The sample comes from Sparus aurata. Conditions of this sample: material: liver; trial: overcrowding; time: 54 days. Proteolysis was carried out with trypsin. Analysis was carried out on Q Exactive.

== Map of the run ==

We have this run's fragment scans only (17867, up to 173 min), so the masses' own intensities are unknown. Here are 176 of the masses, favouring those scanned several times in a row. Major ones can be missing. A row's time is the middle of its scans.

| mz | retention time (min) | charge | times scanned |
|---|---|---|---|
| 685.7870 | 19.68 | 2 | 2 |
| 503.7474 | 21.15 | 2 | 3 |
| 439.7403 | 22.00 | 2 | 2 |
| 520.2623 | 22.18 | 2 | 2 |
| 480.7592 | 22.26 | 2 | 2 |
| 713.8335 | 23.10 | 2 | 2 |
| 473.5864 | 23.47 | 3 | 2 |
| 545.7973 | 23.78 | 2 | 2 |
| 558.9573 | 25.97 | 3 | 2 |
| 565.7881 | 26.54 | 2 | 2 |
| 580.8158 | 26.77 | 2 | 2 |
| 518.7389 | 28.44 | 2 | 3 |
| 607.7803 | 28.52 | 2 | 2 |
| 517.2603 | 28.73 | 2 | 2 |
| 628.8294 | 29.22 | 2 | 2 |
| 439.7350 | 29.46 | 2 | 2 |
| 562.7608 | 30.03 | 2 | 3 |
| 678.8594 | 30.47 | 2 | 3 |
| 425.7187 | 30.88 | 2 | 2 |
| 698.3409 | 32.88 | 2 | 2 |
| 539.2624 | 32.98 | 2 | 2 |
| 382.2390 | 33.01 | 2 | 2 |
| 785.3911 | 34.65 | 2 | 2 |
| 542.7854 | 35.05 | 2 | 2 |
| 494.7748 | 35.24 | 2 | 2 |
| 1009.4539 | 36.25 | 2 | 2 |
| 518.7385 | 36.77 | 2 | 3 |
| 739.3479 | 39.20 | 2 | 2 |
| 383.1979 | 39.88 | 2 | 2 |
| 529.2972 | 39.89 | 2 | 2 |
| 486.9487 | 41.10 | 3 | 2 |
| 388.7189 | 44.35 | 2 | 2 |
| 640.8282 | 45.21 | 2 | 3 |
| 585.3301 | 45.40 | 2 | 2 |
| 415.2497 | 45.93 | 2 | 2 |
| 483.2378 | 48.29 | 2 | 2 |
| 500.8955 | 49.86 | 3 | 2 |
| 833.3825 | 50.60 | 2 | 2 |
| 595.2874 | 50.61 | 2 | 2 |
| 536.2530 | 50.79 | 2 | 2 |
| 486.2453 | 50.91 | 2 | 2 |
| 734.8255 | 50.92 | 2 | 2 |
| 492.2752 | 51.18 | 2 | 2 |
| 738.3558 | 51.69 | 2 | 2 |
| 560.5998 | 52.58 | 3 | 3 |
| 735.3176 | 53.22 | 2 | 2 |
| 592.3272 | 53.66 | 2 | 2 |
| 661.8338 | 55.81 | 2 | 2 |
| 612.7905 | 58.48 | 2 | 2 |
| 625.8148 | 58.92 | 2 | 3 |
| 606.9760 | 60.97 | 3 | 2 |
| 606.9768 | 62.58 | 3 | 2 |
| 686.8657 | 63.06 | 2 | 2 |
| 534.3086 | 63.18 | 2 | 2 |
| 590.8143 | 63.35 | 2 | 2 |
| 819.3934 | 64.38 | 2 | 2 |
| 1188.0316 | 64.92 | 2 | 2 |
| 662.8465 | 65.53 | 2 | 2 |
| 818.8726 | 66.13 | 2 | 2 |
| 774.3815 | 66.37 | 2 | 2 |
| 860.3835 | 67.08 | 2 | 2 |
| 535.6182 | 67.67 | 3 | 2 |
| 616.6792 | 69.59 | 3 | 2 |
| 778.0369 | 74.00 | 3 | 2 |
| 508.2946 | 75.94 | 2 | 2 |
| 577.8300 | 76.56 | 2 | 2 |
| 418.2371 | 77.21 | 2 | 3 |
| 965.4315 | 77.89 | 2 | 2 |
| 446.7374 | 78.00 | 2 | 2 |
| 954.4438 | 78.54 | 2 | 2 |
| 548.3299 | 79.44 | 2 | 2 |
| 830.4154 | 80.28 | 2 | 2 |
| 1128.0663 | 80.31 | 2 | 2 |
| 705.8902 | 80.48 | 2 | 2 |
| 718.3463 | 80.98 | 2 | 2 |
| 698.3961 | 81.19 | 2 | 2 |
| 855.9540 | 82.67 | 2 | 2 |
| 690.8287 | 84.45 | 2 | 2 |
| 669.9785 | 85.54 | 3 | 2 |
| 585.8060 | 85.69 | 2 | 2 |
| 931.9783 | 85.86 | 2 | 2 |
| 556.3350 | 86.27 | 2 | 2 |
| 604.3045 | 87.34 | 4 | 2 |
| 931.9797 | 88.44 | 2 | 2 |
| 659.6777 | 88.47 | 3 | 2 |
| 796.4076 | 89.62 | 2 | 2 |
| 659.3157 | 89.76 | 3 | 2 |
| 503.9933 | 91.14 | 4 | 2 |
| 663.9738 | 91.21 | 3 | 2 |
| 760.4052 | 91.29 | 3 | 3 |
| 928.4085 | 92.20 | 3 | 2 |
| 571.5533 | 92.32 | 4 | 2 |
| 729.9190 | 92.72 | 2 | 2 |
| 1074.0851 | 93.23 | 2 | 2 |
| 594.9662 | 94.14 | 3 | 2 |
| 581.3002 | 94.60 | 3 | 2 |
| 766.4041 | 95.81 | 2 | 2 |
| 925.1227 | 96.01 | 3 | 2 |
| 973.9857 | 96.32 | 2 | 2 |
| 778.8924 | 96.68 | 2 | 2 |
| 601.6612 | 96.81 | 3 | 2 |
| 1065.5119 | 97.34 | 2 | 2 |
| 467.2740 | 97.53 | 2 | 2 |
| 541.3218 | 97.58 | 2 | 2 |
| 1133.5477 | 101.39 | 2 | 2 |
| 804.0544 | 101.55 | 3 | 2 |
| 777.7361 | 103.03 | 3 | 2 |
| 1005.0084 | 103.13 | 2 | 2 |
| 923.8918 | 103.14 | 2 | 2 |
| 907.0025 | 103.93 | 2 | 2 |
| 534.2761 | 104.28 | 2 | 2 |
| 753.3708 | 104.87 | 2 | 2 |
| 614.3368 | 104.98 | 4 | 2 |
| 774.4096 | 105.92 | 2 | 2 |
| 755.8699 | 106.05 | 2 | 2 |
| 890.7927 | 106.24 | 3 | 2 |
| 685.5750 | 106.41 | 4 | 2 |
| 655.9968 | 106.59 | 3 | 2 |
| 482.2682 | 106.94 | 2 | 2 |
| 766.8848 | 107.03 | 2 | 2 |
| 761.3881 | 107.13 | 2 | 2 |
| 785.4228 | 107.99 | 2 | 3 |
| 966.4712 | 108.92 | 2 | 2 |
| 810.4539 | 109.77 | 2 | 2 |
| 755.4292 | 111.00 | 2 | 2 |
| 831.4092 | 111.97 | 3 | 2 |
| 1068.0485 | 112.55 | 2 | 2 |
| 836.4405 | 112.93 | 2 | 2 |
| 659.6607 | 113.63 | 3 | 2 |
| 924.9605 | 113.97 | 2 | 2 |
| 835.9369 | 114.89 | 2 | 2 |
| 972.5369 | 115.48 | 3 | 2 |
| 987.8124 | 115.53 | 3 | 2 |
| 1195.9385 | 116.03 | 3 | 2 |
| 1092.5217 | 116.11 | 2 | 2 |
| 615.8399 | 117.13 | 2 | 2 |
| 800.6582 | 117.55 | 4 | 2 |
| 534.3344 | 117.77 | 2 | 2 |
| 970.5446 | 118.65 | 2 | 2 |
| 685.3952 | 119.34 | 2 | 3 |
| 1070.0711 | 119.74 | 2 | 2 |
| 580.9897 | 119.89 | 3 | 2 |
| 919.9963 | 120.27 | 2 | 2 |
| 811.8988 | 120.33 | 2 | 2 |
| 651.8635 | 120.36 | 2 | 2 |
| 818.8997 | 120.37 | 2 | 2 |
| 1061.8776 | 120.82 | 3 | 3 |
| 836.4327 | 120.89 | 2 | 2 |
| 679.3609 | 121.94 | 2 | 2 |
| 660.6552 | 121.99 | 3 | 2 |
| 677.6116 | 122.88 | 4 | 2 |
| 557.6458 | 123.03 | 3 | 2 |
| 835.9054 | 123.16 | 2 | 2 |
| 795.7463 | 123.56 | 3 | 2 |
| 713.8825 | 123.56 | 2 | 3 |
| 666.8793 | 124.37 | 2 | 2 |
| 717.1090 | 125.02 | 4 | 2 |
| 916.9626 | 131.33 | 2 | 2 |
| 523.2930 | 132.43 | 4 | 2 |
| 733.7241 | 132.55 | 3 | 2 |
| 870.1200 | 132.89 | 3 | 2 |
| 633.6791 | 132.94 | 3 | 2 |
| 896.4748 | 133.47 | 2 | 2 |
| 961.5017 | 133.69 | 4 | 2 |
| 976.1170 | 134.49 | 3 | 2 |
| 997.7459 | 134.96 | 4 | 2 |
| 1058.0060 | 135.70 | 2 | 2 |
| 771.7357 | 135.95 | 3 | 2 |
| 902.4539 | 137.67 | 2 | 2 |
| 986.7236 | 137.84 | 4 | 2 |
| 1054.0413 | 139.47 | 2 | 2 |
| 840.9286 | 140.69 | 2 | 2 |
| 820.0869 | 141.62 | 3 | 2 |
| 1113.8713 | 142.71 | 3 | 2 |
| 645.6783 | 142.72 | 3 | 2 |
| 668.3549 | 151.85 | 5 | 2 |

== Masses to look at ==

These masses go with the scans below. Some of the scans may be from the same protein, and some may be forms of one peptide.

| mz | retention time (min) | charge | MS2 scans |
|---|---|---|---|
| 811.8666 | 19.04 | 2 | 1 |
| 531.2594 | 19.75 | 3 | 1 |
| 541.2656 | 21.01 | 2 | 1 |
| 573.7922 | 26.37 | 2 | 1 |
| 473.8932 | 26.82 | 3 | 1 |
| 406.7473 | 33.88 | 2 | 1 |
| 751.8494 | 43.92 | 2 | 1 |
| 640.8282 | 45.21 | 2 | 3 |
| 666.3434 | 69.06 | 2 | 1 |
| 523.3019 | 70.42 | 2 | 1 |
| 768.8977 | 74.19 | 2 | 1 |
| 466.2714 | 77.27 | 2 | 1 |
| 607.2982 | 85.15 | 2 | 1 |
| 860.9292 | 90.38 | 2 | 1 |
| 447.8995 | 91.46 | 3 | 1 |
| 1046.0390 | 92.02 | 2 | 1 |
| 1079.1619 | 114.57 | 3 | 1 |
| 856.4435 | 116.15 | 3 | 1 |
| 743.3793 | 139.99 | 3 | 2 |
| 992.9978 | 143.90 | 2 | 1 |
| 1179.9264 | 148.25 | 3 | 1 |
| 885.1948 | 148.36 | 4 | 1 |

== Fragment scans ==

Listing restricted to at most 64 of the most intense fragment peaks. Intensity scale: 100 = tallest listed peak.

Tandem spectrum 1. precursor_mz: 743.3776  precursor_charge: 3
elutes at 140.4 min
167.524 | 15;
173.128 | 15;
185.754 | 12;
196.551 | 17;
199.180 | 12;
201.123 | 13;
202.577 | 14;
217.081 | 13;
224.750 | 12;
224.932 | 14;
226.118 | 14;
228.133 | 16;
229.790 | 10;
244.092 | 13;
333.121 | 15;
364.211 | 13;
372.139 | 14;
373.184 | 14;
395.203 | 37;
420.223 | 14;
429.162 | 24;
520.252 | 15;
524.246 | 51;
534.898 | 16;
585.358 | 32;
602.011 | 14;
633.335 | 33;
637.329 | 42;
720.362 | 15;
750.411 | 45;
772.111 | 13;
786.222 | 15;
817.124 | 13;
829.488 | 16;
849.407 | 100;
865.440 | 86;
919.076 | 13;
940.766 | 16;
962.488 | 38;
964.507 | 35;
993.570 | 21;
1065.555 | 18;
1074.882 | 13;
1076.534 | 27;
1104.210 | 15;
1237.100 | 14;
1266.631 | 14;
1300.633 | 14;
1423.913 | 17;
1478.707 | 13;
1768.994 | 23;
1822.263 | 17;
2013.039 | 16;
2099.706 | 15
Peaks accounted for: y3 at 395.203 | y4 at 524.246 | y5 at 637.329 | y6 at 750.411 | y7 at 865.440 | y8 at 964.507 | y9 at 1065.555 | y11 at 1266.631 | b3 at 373.184 | b4 at 520.252 | b5 at 633.335 | b6 at 720.362 | b7 at 849.407 | b8 at 962.488 | b9 at 1076.534 | b13 at 1478.707 | int(IS-28) at 173.128 | int(IS) at 201.123 | int(SE) at 217.081 | int(LN) at 228.133
Proposed sequence: SREFISELNSTVDLIEYGR (confidence 0.99)
From: Perilipin (PLIN2, A0A671YVB0)

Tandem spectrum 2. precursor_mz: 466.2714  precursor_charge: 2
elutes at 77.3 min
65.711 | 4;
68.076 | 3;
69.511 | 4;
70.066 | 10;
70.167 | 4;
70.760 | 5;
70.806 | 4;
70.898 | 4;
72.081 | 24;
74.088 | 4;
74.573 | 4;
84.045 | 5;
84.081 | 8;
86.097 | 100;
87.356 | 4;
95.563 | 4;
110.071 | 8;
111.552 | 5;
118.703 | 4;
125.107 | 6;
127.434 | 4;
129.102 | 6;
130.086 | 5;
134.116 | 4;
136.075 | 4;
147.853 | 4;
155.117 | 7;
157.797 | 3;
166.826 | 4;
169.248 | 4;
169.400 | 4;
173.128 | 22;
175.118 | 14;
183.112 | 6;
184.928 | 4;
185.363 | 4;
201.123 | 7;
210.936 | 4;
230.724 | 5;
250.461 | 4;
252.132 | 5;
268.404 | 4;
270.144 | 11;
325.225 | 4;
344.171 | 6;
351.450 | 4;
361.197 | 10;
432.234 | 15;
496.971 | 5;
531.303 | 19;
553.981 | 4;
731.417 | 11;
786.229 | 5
Peaks accounted for: y1 at 175.118 | y2 at 361.197 | y3 at 432.234 | y4 at 531.303 | y6 at 731.417 | b2 at 201.123 | y2-17 at 344.171 | b2-18 at 183.112 | b3-18 at 270.144 | a2 at 173.128 | imm. V at 72.081 | imm. L/I at 86.097
Proposed sequence: LSSLVAWR (confidence 0.99)
From: Perilipin (PLIN2, A0A671YVB0)

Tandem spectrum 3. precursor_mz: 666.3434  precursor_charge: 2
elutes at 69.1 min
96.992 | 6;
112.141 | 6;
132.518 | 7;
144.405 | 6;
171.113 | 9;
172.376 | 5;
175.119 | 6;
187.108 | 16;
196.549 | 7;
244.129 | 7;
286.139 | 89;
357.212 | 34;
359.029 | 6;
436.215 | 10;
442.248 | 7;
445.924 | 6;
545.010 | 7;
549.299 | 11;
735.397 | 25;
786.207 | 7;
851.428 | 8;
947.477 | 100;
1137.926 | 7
Peaks accounted for: y1 at 175.119 | y4 at 436.215 | y5 at 549.299 | y7 at 735.397 | y9 at 947.477 | b2 at 171.113 | b3 at 286.139 | int(SV) at 187.108
Proposed sequence: LGDVPDSVLSSSR (confidence 0.99)
From: Perilipin (PLIN2, A0A671YVB0)

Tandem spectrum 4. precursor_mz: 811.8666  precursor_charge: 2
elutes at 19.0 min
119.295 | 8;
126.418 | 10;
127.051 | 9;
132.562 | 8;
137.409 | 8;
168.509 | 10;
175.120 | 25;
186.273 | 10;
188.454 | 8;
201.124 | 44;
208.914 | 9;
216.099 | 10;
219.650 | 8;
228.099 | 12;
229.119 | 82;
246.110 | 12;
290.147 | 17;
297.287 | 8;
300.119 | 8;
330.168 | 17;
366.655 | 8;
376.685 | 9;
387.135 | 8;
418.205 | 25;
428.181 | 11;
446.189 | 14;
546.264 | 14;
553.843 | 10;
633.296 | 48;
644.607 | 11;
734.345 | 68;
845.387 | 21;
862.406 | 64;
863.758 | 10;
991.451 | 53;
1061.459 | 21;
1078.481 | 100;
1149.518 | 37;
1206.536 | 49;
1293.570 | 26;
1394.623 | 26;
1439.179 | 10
Peaks accounted for: y1 at 175.120 | y2 at 290.147 | y3 at 418.205 | y4 at 546.264 | y5 at 633.296 | y6 at 734.345 | y7 at 862.406 | y8 at 991.451 | y9 at 1078.481 | y10 at 1149.518 | y11 at 1206.536 | y12 at 1293.570 | y13 at 1394.623 | b2 at 229.119 | b3 at 330.168 | y7-17 at 845.387 | y9-17 at 1061.459 | a2 at 201.124 | int(SQ) at 216.099 | int(TSG-18) at 228.099 | int(TSG) at 246.110 | int(SEQT) at 446.189
Proposed sequence: VETSGASEQTSQQDR (confidence 0.99)
From: Lysozyme g (LOC115585860, A0A671VMJ6)

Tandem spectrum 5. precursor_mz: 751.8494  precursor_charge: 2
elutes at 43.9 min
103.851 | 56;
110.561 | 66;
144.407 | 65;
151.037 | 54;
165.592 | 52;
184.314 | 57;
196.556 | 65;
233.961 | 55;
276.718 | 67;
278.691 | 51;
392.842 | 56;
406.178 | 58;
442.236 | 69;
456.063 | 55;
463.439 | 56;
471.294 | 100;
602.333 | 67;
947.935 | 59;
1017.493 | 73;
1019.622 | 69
Peaks accounted for: y4 at 471.294 | y5 at 602.333 | y10 at 1017.493
Proposed sequence: GGQDGAAASGEMPNLK (confidence 0.60)
From: Prolactin regulatory element binding (PREB, A0A671TTE9), if the peptide is right

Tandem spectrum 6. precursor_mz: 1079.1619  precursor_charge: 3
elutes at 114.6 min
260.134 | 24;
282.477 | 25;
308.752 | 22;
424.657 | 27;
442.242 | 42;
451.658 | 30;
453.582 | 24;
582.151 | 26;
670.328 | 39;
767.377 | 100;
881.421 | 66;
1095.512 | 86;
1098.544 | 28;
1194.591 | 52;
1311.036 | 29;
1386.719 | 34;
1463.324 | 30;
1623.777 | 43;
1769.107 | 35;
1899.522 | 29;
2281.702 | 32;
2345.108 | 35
Peaks accounted for: y4 at 442.242 | y7 at 670.328 | y8 at 767.377 | y9 at 881.421 | y11 at 1095.512 | y12 at 1194.591 | y16 at 1623.777
Proposed sequence: AGNQLNNGWGDGGNAWGLMQVDVNPNGGGHTK (confidence 0.60)
From: Lysozyme g (LOC115585860, A0A671VMJ6), if the peptide is right

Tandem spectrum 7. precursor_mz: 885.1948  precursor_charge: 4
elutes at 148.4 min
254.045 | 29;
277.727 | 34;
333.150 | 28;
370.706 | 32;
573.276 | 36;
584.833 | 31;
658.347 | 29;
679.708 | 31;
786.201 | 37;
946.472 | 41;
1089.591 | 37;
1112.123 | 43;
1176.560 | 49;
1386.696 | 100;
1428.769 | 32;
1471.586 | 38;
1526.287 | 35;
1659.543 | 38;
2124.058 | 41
Peaks accounted for: y8 at 946.472 | y10 at 1176.560 | y12 at 1386.696 | b7 at 658.347
Proposed sequence: LVSSGVDSALSTSESLVDQYLPLTEDELELEAK (confidence 0.60)
From: Perilipin (PLIN2, A0A671YVB0), if the peptide is right

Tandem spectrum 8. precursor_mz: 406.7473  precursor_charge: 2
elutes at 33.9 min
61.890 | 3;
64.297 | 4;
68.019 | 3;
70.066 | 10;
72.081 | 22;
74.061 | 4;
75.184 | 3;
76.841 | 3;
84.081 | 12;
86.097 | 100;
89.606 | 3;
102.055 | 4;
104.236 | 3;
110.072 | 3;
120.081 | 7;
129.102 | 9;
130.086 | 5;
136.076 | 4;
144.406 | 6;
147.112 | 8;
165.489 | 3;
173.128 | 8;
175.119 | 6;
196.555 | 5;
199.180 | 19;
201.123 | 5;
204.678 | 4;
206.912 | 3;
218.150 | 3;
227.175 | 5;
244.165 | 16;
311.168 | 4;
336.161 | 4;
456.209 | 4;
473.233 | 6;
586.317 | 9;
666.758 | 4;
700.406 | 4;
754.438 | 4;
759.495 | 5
Peaks accounted for: y1 at 147.112 | y2 at 244.165 | y4 at 473.233 | y5 at 586.317 | b2 at 227.175 | y1-18 at 129.102 | y1-17 at 130.086 | y4-17 at 456.209 | a2 at 199.180 | imm. P at 70.066 | imm. K-17 at 84.081 | imm. L/I at 86.097
Proposed sequence: ILIDNPK (confidence 0.55)
From: N-acetyltaurine hydrolase (PTER, A0A671VWX0), if the peptide is right

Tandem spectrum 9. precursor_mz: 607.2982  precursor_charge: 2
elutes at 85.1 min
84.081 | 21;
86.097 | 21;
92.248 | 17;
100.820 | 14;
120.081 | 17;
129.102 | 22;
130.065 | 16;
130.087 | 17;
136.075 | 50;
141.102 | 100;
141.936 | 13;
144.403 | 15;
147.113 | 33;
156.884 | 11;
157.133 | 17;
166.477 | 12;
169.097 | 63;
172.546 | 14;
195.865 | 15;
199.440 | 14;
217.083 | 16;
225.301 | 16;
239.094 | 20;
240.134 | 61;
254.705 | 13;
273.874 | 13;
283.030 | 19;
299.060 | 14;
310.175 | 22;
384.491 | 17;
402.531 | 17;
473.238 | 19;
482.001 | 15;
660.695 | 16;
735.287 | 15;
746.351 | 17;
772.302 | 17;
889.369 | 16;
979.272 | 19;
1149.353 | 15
Peaks accounted for: y1 at 147.113 | y2 at 310.175 | y3 at 473.238 | y5 at 746.351 | b2 at 169.097 | b3 at 240.134 | y1-18 at 129.102 | y1-17 at 130.087 | a2 at 141.102 | imm. K-17 at 84.081 | imm. L/I at 86.097 | imm. Y at 136.075
Proposed sequence: PAAIDWSYYK (confidence 0.99)
From: ATP synthase subunit d, mitochondrial (ATP5PD, A0A671Z023)

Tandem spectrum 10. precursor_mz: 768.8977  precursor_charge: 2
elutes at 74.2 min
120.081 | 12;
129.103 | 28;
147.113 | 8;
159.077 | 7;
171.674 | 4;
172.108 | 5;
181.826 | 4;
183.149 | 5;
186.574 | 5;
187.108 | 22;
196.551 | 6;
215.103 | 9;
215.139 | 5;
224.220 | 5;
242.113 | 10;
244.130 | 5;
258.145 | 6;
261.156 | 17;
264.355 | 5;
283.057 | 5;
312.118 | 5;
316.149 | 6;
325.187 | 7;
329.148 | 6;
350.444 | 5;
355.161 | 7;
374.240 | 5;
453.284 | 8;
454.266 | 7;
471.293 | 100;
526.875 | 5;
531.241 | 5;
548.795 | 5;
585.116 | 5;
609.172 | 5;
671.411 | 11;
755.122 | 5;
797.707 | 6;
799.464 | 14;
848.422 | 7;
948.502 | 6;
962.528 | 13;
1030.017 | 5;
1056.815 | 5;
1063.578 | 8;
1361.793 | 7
Peaks accounted for: y1 at 147.113 | y2 at 261.156 | y3 at 374.240 | y4 at 471.293 | y6 at 671.411 | y8 at 799.464 | y9 at 962.528 | y10 at 1063.578 | b2 at 215.103 | b3 at 316.149 | y1-18 at 129.103 | y2-17 at 244.130 | y4-18 at 453.284 | y4-17 at 454.266 | b4-18 at 355.161 | a2 at 187.108 | int(TG) at 159.077 | int(VTG) at 258.145 | int(PLN) at 325.187
Proposed sequence: DVTGTTYGASIPLNK (confidence 0.99)
From: Sulfite oxidase, mitochondrial (SUOX, A0A671Y9Y1)

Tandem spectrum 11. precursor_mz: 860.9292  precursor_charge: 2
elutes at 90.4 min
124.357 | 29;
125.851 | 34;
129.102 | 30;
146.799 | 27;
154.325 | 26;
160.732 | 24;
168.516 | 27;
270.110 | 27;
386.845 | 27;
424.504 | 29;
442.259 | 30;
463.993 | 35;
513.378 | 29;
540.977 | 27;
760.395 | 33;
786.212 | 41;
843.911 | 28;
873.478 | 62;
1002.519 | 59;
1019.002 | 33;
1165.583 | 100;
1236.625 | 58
Peaks accounted for: y7 at 760.395 | y8 at 873.478 | y9 at 1002.519 | y10 at 1165.583 | y11 at 1236.625
Proposed sequence: EAVNAAYELTLAEGNR (confidence 0.90)
From: Enoyl-CoA hydratase, mitochondrial (ECH, M9P050)

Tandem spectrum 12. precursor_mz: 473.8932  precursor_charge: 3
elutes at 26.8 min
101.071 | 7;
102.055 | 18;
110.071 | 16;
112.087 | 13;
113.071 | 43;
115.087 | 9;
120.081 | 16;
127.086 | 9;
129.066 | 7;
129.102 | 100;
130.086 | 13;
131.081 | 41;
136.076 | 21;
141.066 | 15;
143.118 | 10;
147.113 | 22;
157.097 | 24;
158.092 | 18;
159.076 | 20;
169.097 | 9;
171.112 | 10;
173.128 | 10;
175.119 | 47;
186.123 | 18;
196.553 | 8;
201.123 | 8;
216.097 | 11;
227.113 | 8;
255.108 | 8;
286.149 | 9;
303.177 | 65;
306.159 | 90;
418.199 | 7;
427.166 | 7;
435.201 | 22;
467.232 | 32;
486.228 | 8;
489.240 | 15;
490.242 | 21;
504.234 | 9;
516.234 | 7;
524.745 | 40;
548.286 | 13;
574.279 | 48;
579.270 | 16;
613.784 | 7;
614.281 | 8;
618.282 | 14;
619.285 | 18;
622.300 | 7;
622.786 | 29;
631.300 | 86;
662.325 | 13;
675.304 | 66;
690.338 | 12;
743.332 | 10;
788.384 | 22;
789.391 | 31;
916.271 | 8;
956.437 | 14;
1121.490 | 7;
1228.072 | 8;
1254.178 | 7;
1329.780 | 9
Peaks accounted for: y1 at 175.119 | y2 at 306.159 | y3 at 435.201 | y4 at 548.286 | y5 at 662.325 | y7(2+) at 467.232 | y8(2+) at 524.745 | y9(2+) at 574.279 | y10(2+) at 631.300 | b2 at 159.076 | y1-17 at 158.092 | y8-17(2+) at 516.234 | y10-18(2+) at 622.300 | y10-17(2+) at 622.786 | b2-18 at 141.066 | b3-18 at 255.108 | a2 at 131.081 | int(TN) at 216.097 | int(VDRD) at 486.228 | imm. E at 102.055 | imm. R-17 at 112.087
Proposed sequence: GTNVDRDNLEMR (confidence 0.99)
From: Caspase-6 (CASP6, A0A671WS89)
Probable co-eluting peptide: GVLGEADQR [z=2] - b2 at 157.097 | y2 at 303.177 | y4 at 489.240 | y5 at 618.282 | y6 at 675.304 | y7 at 788.384

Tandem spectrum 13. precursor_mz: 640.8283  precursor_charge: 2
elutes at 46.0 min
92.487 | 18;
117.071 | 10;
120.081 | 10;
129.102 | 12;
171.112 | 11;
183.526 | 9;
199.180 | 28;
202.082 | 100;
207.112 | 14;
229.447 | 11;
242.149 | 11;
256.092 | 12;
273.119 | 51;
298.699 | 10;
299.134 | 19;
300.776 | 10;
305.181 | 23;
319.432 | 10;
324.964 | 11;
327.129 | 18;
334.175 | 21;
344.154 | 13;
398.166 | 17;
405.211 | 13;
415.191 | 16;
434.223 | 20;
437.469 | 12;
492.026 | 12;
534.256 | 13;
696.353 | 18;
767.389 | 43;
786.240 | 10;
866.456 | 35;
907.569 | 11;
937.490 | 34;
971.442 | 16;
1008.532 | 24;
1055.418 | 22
Peaks accounted for: y3 at 305.181 | y4 at 434.223 | y6 at 696.353 | y7 at 767.389 | y8 at 866.456 | y9 at 937.490 | y10 at 1008.532 | b2 at 202.082 | b3 at 273.119 | b4 at 344.154 | b5 at 415.191 | y1-18 at 129.102 | b3-17 at 256.092 | b4-17 at 327.129 | b5-17 at 398.166 | int(AV) at 171.112 | int(AAV) at 242.149 | int(VAY) at 334.175 | int(AVAY) at 405.211
Proposed sequence: SNAAAVAYVEASK (confidence 0.99)
From: ATP synthase subunit d, mitochondrial (ATP5PD, A0A671Z023)

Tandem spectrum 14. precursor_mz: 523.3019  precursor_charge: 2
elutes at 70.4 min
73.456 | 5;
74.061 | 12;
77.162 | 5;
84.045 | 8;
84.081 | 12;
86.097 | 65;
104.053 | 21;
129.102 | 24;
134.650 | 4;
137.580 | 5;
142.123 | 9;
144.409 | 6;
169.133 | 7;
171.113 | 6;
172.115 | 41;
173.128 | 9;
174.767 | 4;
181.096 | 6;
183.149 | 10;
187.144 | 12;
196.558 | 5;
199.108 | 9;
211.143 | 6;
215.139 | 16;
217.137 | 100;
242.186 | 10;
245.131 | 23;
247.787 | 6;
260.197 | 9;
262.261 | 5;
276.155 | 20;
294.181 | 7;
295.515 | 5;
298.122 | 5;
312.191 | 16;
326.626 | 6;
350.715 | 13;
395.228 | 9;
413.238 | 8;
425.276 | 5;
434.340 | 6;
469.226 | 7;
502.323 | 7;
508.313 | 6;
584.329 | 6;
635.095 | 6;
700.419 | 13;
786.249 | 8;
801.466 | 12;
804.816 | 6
Peaks accounted for: none made
Proposed sequence: not identified

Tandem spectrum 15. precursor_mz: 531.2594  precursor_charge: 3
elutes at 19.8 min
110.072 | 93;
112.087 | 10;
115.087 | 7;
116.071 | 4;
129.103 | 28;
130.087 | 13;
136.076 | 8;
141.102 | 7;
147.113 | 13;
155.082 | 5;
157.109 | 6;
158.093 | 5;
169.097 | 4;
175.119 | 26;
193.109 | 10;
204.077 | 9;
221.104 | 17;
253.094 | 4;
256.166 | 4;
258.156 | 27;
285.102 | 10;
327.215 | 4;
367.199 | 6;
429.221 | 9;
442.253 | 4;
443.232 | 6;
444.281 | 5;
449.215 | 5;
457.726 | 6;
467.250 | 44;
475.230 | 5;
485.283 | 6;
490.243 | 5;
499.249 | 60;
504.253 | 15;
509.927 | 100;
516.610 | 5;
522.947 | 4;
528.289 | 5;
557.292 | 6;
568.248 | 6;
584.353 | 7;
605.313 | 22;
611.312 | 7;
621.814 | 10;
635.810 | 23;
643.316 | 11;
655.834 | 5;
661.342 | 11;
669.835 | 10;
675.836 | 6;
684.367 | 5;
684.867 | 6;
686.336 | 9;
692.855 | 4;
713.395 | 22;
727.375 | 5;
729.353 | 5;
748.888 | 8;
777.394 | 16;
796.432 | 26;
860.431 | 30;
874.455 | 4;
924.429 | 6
Peaks accounted for: y1 at 175.119 | y7(2+) at 475.230 | b3(2+) at 158.093 | b4 at 429.221 | b5 at 528.289 | b6 at 643.316 | b8(2+) at 457.726 | b11(2+) at 635.810 | y1-18 at 157.109 | y2-64 at 258.156 | y6-64 at 729.353 | y7-64(2+) at 443.232 | b8-17(2+) at 449.215 | precursor-64(3+) at 509.927 | imm. R-17 at 112.087
Proposed sequence: RGTNVDRDNLEM[+15.9949]R (confidence 0.90)
From: Caspase-6 (CASP6, A0A671WS89)

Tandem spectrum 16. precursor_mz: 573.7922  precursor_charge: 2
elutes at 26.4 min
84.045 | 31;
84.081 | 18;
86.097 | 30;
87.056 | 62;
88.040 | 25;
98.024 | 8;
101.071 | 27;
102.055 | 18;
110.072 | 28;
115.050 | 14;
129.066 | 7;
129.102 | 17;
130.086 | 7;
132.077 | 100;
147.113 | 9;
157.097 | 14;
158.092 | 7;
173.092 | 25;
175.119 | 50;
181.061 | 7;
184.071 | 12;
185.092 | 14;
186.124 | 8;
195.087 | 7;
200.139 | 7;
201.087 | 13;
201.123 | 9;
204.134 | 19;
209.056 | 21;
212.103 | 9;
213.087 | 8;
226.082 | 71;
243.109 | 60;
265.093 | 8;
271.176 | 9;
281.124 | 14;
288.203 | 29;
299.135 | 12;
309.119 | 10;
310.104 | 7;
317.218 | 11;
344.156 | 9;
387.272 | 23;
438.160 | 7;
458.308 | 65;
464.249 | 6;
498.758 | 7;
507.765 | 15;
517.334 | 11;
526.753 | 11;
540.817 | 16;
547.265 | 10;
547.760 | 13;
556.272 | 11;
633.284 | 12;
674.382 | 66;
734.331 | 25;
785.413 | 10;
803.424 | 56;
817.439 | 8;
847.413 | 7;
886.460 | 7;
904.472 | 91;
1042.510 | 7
Peaks accounted for: y1 at 175.119 | y2 at 288.203 | y3 at 387.272 | y4 at 458.308 | y6 at 674.382 | y7 at 803.424 | y8 at 904.472 | b2 at 243.109 | b3 at 344.156 | y1-17 at 158.092 | y2-17 at 271.176 | y7-18 at 785.413 | y8-18 at 886.460 | y9-18(2+) at 507.765 | b2-17 at 226.082 | a1 at 87.056 | imm. E-18 at 84.045 | imm. L/I at 86.097 | imm. D at 88.040 | imm. Q at 101.071 | imm. E at 102.055
Proposed sequence: NQTETDAVIR (confidence 0.99)
From: Caspase-6 (CASP6, A0A671WS89)

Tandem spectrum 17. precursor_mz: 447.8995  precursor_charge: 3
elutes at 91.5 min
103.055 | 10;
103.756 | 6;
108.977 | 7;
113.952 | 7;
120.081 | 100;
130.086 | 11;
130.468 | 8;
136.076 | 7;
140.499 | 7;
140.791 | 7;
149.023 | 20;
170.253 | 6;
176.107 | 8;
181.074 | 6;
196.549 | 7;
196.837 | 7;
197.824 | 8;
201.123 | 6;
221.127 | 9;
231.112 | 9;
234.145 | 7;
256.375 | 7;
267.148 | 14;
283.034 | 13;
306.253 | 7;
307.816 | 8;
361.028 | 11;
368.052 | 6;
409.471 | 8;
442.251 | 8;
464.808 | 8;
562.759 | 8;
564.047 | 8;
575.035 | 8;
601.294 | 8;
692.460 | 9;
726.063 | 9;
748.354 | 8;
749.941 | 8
Peaks accounted for: y2 at 234.145 | y5 at 601.294 | y6 at 748.354 | y1-17 at 130.086 | a2 at 267.148 | imm. F at 120.081
Proposed sequence: FFVSLFHETSK (confidence 0.90)
From: Cytochrome P450, family 2, subfamily X, polypeptide 9 (LOC115586055, A0A671VJ39)

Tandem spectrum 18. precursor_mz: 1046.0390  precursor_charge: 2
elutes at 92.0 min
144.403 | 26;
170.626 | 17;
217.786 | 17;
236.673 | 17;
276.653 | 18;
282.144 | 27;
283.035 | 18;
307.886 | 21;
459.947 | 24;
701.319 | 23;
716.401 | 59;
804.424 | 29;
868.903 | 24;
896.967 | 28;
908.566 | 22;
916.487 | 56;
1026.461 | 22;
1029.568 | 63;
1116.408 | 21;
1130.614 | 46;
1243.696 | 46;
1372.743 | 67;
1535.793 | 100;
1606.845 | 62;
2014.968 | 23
Relative to scan 11, the neutral mass is about 370.22 Da heavier. Moved by the same mass: scan 11's y7 to 1130.614 (y10 here), y8 to 1243.696 (y11 here), y9 to 1372.743 (y12 here), y10 to 1535.793 (y13 here), y11 to 1606.845 (y14 here).
Peaks accounted for: y6 at 716.401 | y8 at 916.487 | y9 at 1029.568 | y10 at 1130.614 | y11 at 1243.696 | y12 at 1372.743 | y13 at 1535.793 | y14 at 1606.845 | b3-18 at 282.144 | b7-18 at 701.319
Proposed sequence: EAVNAAYELTLAEGNRLEK (confidence 0.90)
From: Enoyl-CoA hydratase, mitochondrial (ECH, M9P050)

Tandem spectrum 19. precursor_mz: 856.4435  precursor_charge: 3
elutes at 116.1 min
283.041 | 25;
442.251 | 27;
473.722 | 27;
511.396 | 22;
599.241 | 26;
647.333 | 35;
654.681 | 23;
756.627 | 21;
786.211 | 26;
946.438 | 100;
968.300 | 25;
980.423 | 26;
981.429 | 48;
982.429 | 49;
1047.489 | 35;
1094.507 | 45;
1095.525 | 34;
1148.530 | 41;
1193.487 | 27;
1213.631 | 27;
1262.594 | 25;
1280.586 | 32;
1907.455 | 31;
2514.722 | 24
Peaks accounted for: y6 at 647.333 | y9 at 946.438 | y9(2+) at 473.722 | y10 at 1047.489 | y11 at 1148.530
Proposed sequence: SAPAIQELPIQSAITTPSDGAMVNR (confidence 0.60)
From: Sulfite oxidase, mitochondrial (SUOX, A0A671Y9Y1), if the peptide is right

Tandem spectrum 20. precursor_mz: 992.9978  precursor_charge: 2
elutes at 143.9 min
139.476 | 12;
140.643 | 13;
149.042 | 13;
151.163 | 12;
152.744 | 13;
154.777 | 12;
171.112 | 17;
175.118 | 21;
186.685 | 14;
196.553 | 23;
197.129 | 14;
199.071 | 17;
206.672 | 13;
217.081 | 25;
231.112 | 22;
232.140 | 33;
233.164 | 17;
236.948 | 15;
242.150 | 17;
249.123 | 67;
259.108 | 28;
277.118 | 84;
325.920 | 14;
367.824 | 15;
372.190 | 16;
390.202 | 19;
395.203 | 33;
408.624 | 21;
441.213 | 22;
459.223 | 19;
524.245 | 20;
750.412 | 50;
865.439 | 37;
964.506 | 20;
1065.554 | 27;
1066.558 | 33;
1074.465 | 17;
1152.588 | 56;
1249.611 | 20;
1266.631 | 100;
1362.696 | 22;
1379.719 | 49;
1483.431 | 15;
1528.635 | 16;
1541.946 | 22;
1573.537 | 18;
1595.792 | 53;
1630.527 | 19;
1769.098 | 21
Compared with scan 1, the neutral mass is about 243.13 Da lighter. The peaks in common include scan 1's y3, y4, y6, y7, y8, y9 and y11. Moved by the same mass: scan 1's b4 to 277.118 (b2 here), b5 to 390.202 (b3 here).
Peaks accounted for: y1 at 175.118 | y2 at 232.140 | y3 at 395.203 | y4 at 524.245 | y6 at 750.412 | y7 at 865.439 | y8 at 964.506 | y9 at 1065.554 | y10 at 1152.588 | y11 at 1266.631 | y12 at 1379.719 | y14 at 1595.792 | b2 at 277.118 | b3 at 390.202 | y11-17 at 1249.611 | y12-17 at 1362.696 | b2-18 at 259.108 | b3-18 at 372.190 | b4-18 at 459.223 | a2 at 249.123 | int(SE-18) at 199.071 | int(SE) at 217.081 | y9+i at 1066.558
Proposed sequence: EFISELNSTVDLIEYGR (confidence 0.99)
From: Perilipin (PLIN2, A0A671YVB0)

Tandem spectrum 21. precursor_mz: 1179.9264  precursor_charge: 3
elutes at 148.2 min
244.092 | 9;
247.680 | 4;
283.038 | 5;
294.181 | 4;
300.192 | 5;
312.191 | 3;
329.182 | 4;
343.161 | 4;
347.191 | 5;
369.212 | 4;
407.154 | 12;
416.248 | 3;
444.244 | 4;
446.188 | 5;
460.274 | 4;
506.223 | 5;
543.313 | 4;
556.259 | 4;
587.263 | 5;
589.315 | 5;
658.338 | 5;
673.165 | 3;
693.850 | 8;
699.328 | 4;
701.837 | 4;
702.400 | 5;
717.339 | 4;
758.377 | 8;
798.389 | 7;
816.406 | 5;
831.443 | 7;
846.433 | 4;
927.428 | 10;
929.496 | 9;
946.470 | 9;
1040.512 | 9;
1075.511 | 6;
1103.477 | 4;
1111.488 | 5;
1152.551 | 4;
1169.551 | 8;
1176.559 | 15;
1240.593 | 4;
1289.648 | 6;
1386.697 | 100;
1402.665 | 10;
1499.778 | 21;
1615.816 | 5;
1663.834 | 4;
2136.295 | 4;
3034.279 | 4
Peaks accounted for: y3 at 347.191 | y4 at 460.274 | y5 at 589.315 | y6 at 702.400 | y7 at 831.443 | y8 at 946.470 | y9 at 1075.511 | y10 at 1176.559 | y11 at 1289.648 | y12 at 1386.697 | y12(2+) at 693.850 | y13 at 1499.778 | b3 at 300.192 | b5 at 444.244 | b6 at 543.313 | b7 at 658.338 | b9 at 816.406 | b10 at 929.496 | y3-18 at 329.182 | b4-18 at 369.212 | b9-18 at 798.389 | b15-18 at 1402.665 | a5 at 416.248 | int(DQ) at 244.092 | int(PLT-18) at 294.181 | int(PLT) at 312.191 | int(VDQ) at 343.161 | int(DQY) at 407.154 | int(VDQY) at 506.223 | int(PLTED) at 556.259
Proposed sequence: LVSSGVDSALSTSESLVDQYLPLTEDELELEAK (confidence 0.99)
From: Perilipin (PLIN2, A0A671YVB0)

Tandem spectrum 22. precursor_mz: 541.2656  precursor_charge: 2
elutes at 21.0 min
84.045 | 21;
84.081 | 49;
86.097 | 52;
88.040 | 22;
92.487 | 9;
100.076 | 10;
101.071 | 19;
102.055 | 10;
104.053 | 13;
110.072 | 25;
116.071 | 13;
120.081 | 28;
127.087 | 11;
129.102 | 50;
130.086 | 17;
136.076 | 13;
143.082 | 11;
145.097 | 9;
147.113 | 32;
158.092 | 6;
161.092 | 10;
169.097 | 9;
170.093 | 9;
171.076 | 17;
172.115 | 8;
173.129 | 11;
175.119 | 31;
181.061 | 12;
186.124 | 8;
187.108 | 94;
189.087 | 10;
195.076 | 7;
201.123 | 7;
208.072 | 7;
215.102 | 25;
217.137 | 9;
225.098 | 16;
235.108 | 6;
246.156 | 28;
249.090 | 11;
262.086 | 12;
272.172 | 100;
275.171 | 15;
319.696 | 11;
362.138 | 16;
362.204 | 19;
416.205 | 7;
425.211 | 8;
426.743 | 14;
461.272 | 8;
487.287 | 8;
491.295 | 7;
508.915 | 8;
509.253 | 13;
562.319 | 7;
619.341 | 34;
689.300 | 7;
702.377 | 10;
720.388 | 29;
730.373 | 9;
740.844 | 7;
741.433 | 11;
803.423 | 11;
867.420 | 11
Peaks accounted for: y1 at 147.113 | y3 at 275.171 | y4 at 362.204 | y5 at 461.272 | y6 at 562.319 | y7 at 619.341 | y8 at 720.388 | y9 at 867.420 | b2 at 215.102 | b3 at 362.138 | y1-18 at 129.102 | y1-17 at 130.086 | y2-17 at 201.123 | y8-18 at 702.377 | y9-64 at 803.423 | y9-18(2+) at 425.211 | a1 at 88.040 | a2 at 187.108 | imm. K-17 at 84.081 | imm. M at 104.053
Proposed sequence: DVM[+15.9949]TGTVSGAK (confidence 0.99)
From: Perilipin (PLIN2, A0A671YVB0)

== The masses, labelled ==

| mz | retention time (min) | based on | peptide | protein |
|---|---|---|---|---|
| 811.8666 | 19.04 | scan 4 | VETSGASEQTSQQDR | Lysozyme g (A0A671VMJ6) |
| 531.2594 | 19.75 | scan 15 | RGTNVDRDNLEM[+15.9949]R | CASP6 |
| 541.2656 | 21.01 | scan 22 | DVM[+15.9949]TGTVSGAK | PLIN2 |
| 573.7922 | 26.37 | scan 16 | NQTETDAVIR | CASP6 |
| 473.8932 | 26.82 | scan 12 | GTNVDRDNLEMR | CASP6 |
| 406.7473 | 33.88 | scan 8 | ILIDNPK (uncertain) | PTER, if the peptide is right |
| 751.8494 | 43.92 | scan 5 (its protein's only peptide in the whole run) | GGQDGAAASGEMPNLK (uncertain) | PREB, if the peptide is right (rests on one peptide) |
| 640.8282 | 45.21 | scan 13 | SNAAAVAYVEASK | ATP5PD |
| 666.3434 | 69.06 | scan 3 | LGDVPDSVLSSSR | PLIN2 |
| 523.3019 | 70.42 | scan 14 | no label | - |
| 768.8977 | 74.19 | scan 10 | DVTGTTYGASIPLNK | SUOX |
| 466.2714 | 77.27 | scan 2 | LSSLVAWR | PLIN2 |
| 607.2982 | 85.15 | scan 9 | PAAIDWSYYK | ATP5PD |
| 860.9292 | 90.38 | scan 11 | EAVNAAYELTLAEGNR | ECH |
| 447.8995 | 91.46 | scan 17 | FFVSLFHETSK | Cytochrome P450, family 2, subfamily X, polypeptide 9 (A0A671VJ39) |
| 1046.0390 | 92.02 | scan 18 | EAVNAAYELTLAEGNRLEK | ECH |
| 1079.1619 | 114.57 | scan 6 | AGNQLNNGWGDGGNAWGLMQVDVNPNGGGHTK (uncertain) | Lysozyme g (A0A671VMJ6), if the peptide is right |
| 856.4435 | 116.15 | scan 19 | SAPAIQELPIQSAITTPSDGAMVNR (uncertain) | SUOX, if the peptide is right |
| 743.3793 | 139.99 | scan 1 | SREFISELNSTVDLIEYGR | PLIN2 |
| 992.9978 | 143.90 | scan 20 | EFISELNSTVDLIEYGR | PLIN2 |
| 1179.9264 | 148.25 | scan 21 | LVSSGVDSALSTSESLVDQYLPLTEDELELEAK | PLIN2 |
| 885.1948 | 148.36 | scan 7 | LVSSGVDSALSTSESLVDQYLPLTEDELELEAK (uncertain) | PLIN2, if the peptide is right |

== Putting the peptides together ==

- Scans 1, 2, 3, 20, 21 and 22: 6 peptides of Perilipin (PLIN2, A0A671YVB0). These scans cover residues 117-127, 171-203, 245-263, 277-284 and 356-368 of its 447 residues. Scan 7 may belong here too.
- Scans 9 and 13: 2 peptides of ATP synthase subunit d, mitochondrial (ATP5PD, A0A671Z023). These scans cover residues 49-58 and 97-109 of its 161 residues.
- Scans 11 and 18: 2 peptides of Enoyl-CoA hydratase, mitochondrial (ECH, M9P050). These scans cover residues 243-261 of its 291 residues.
- Scans 12, 15 and 16: 3 peptides of Caspase-6 (CASP6, A0A671WS89). These scans cover residues 25-34 and 71-83 of its 295 residues.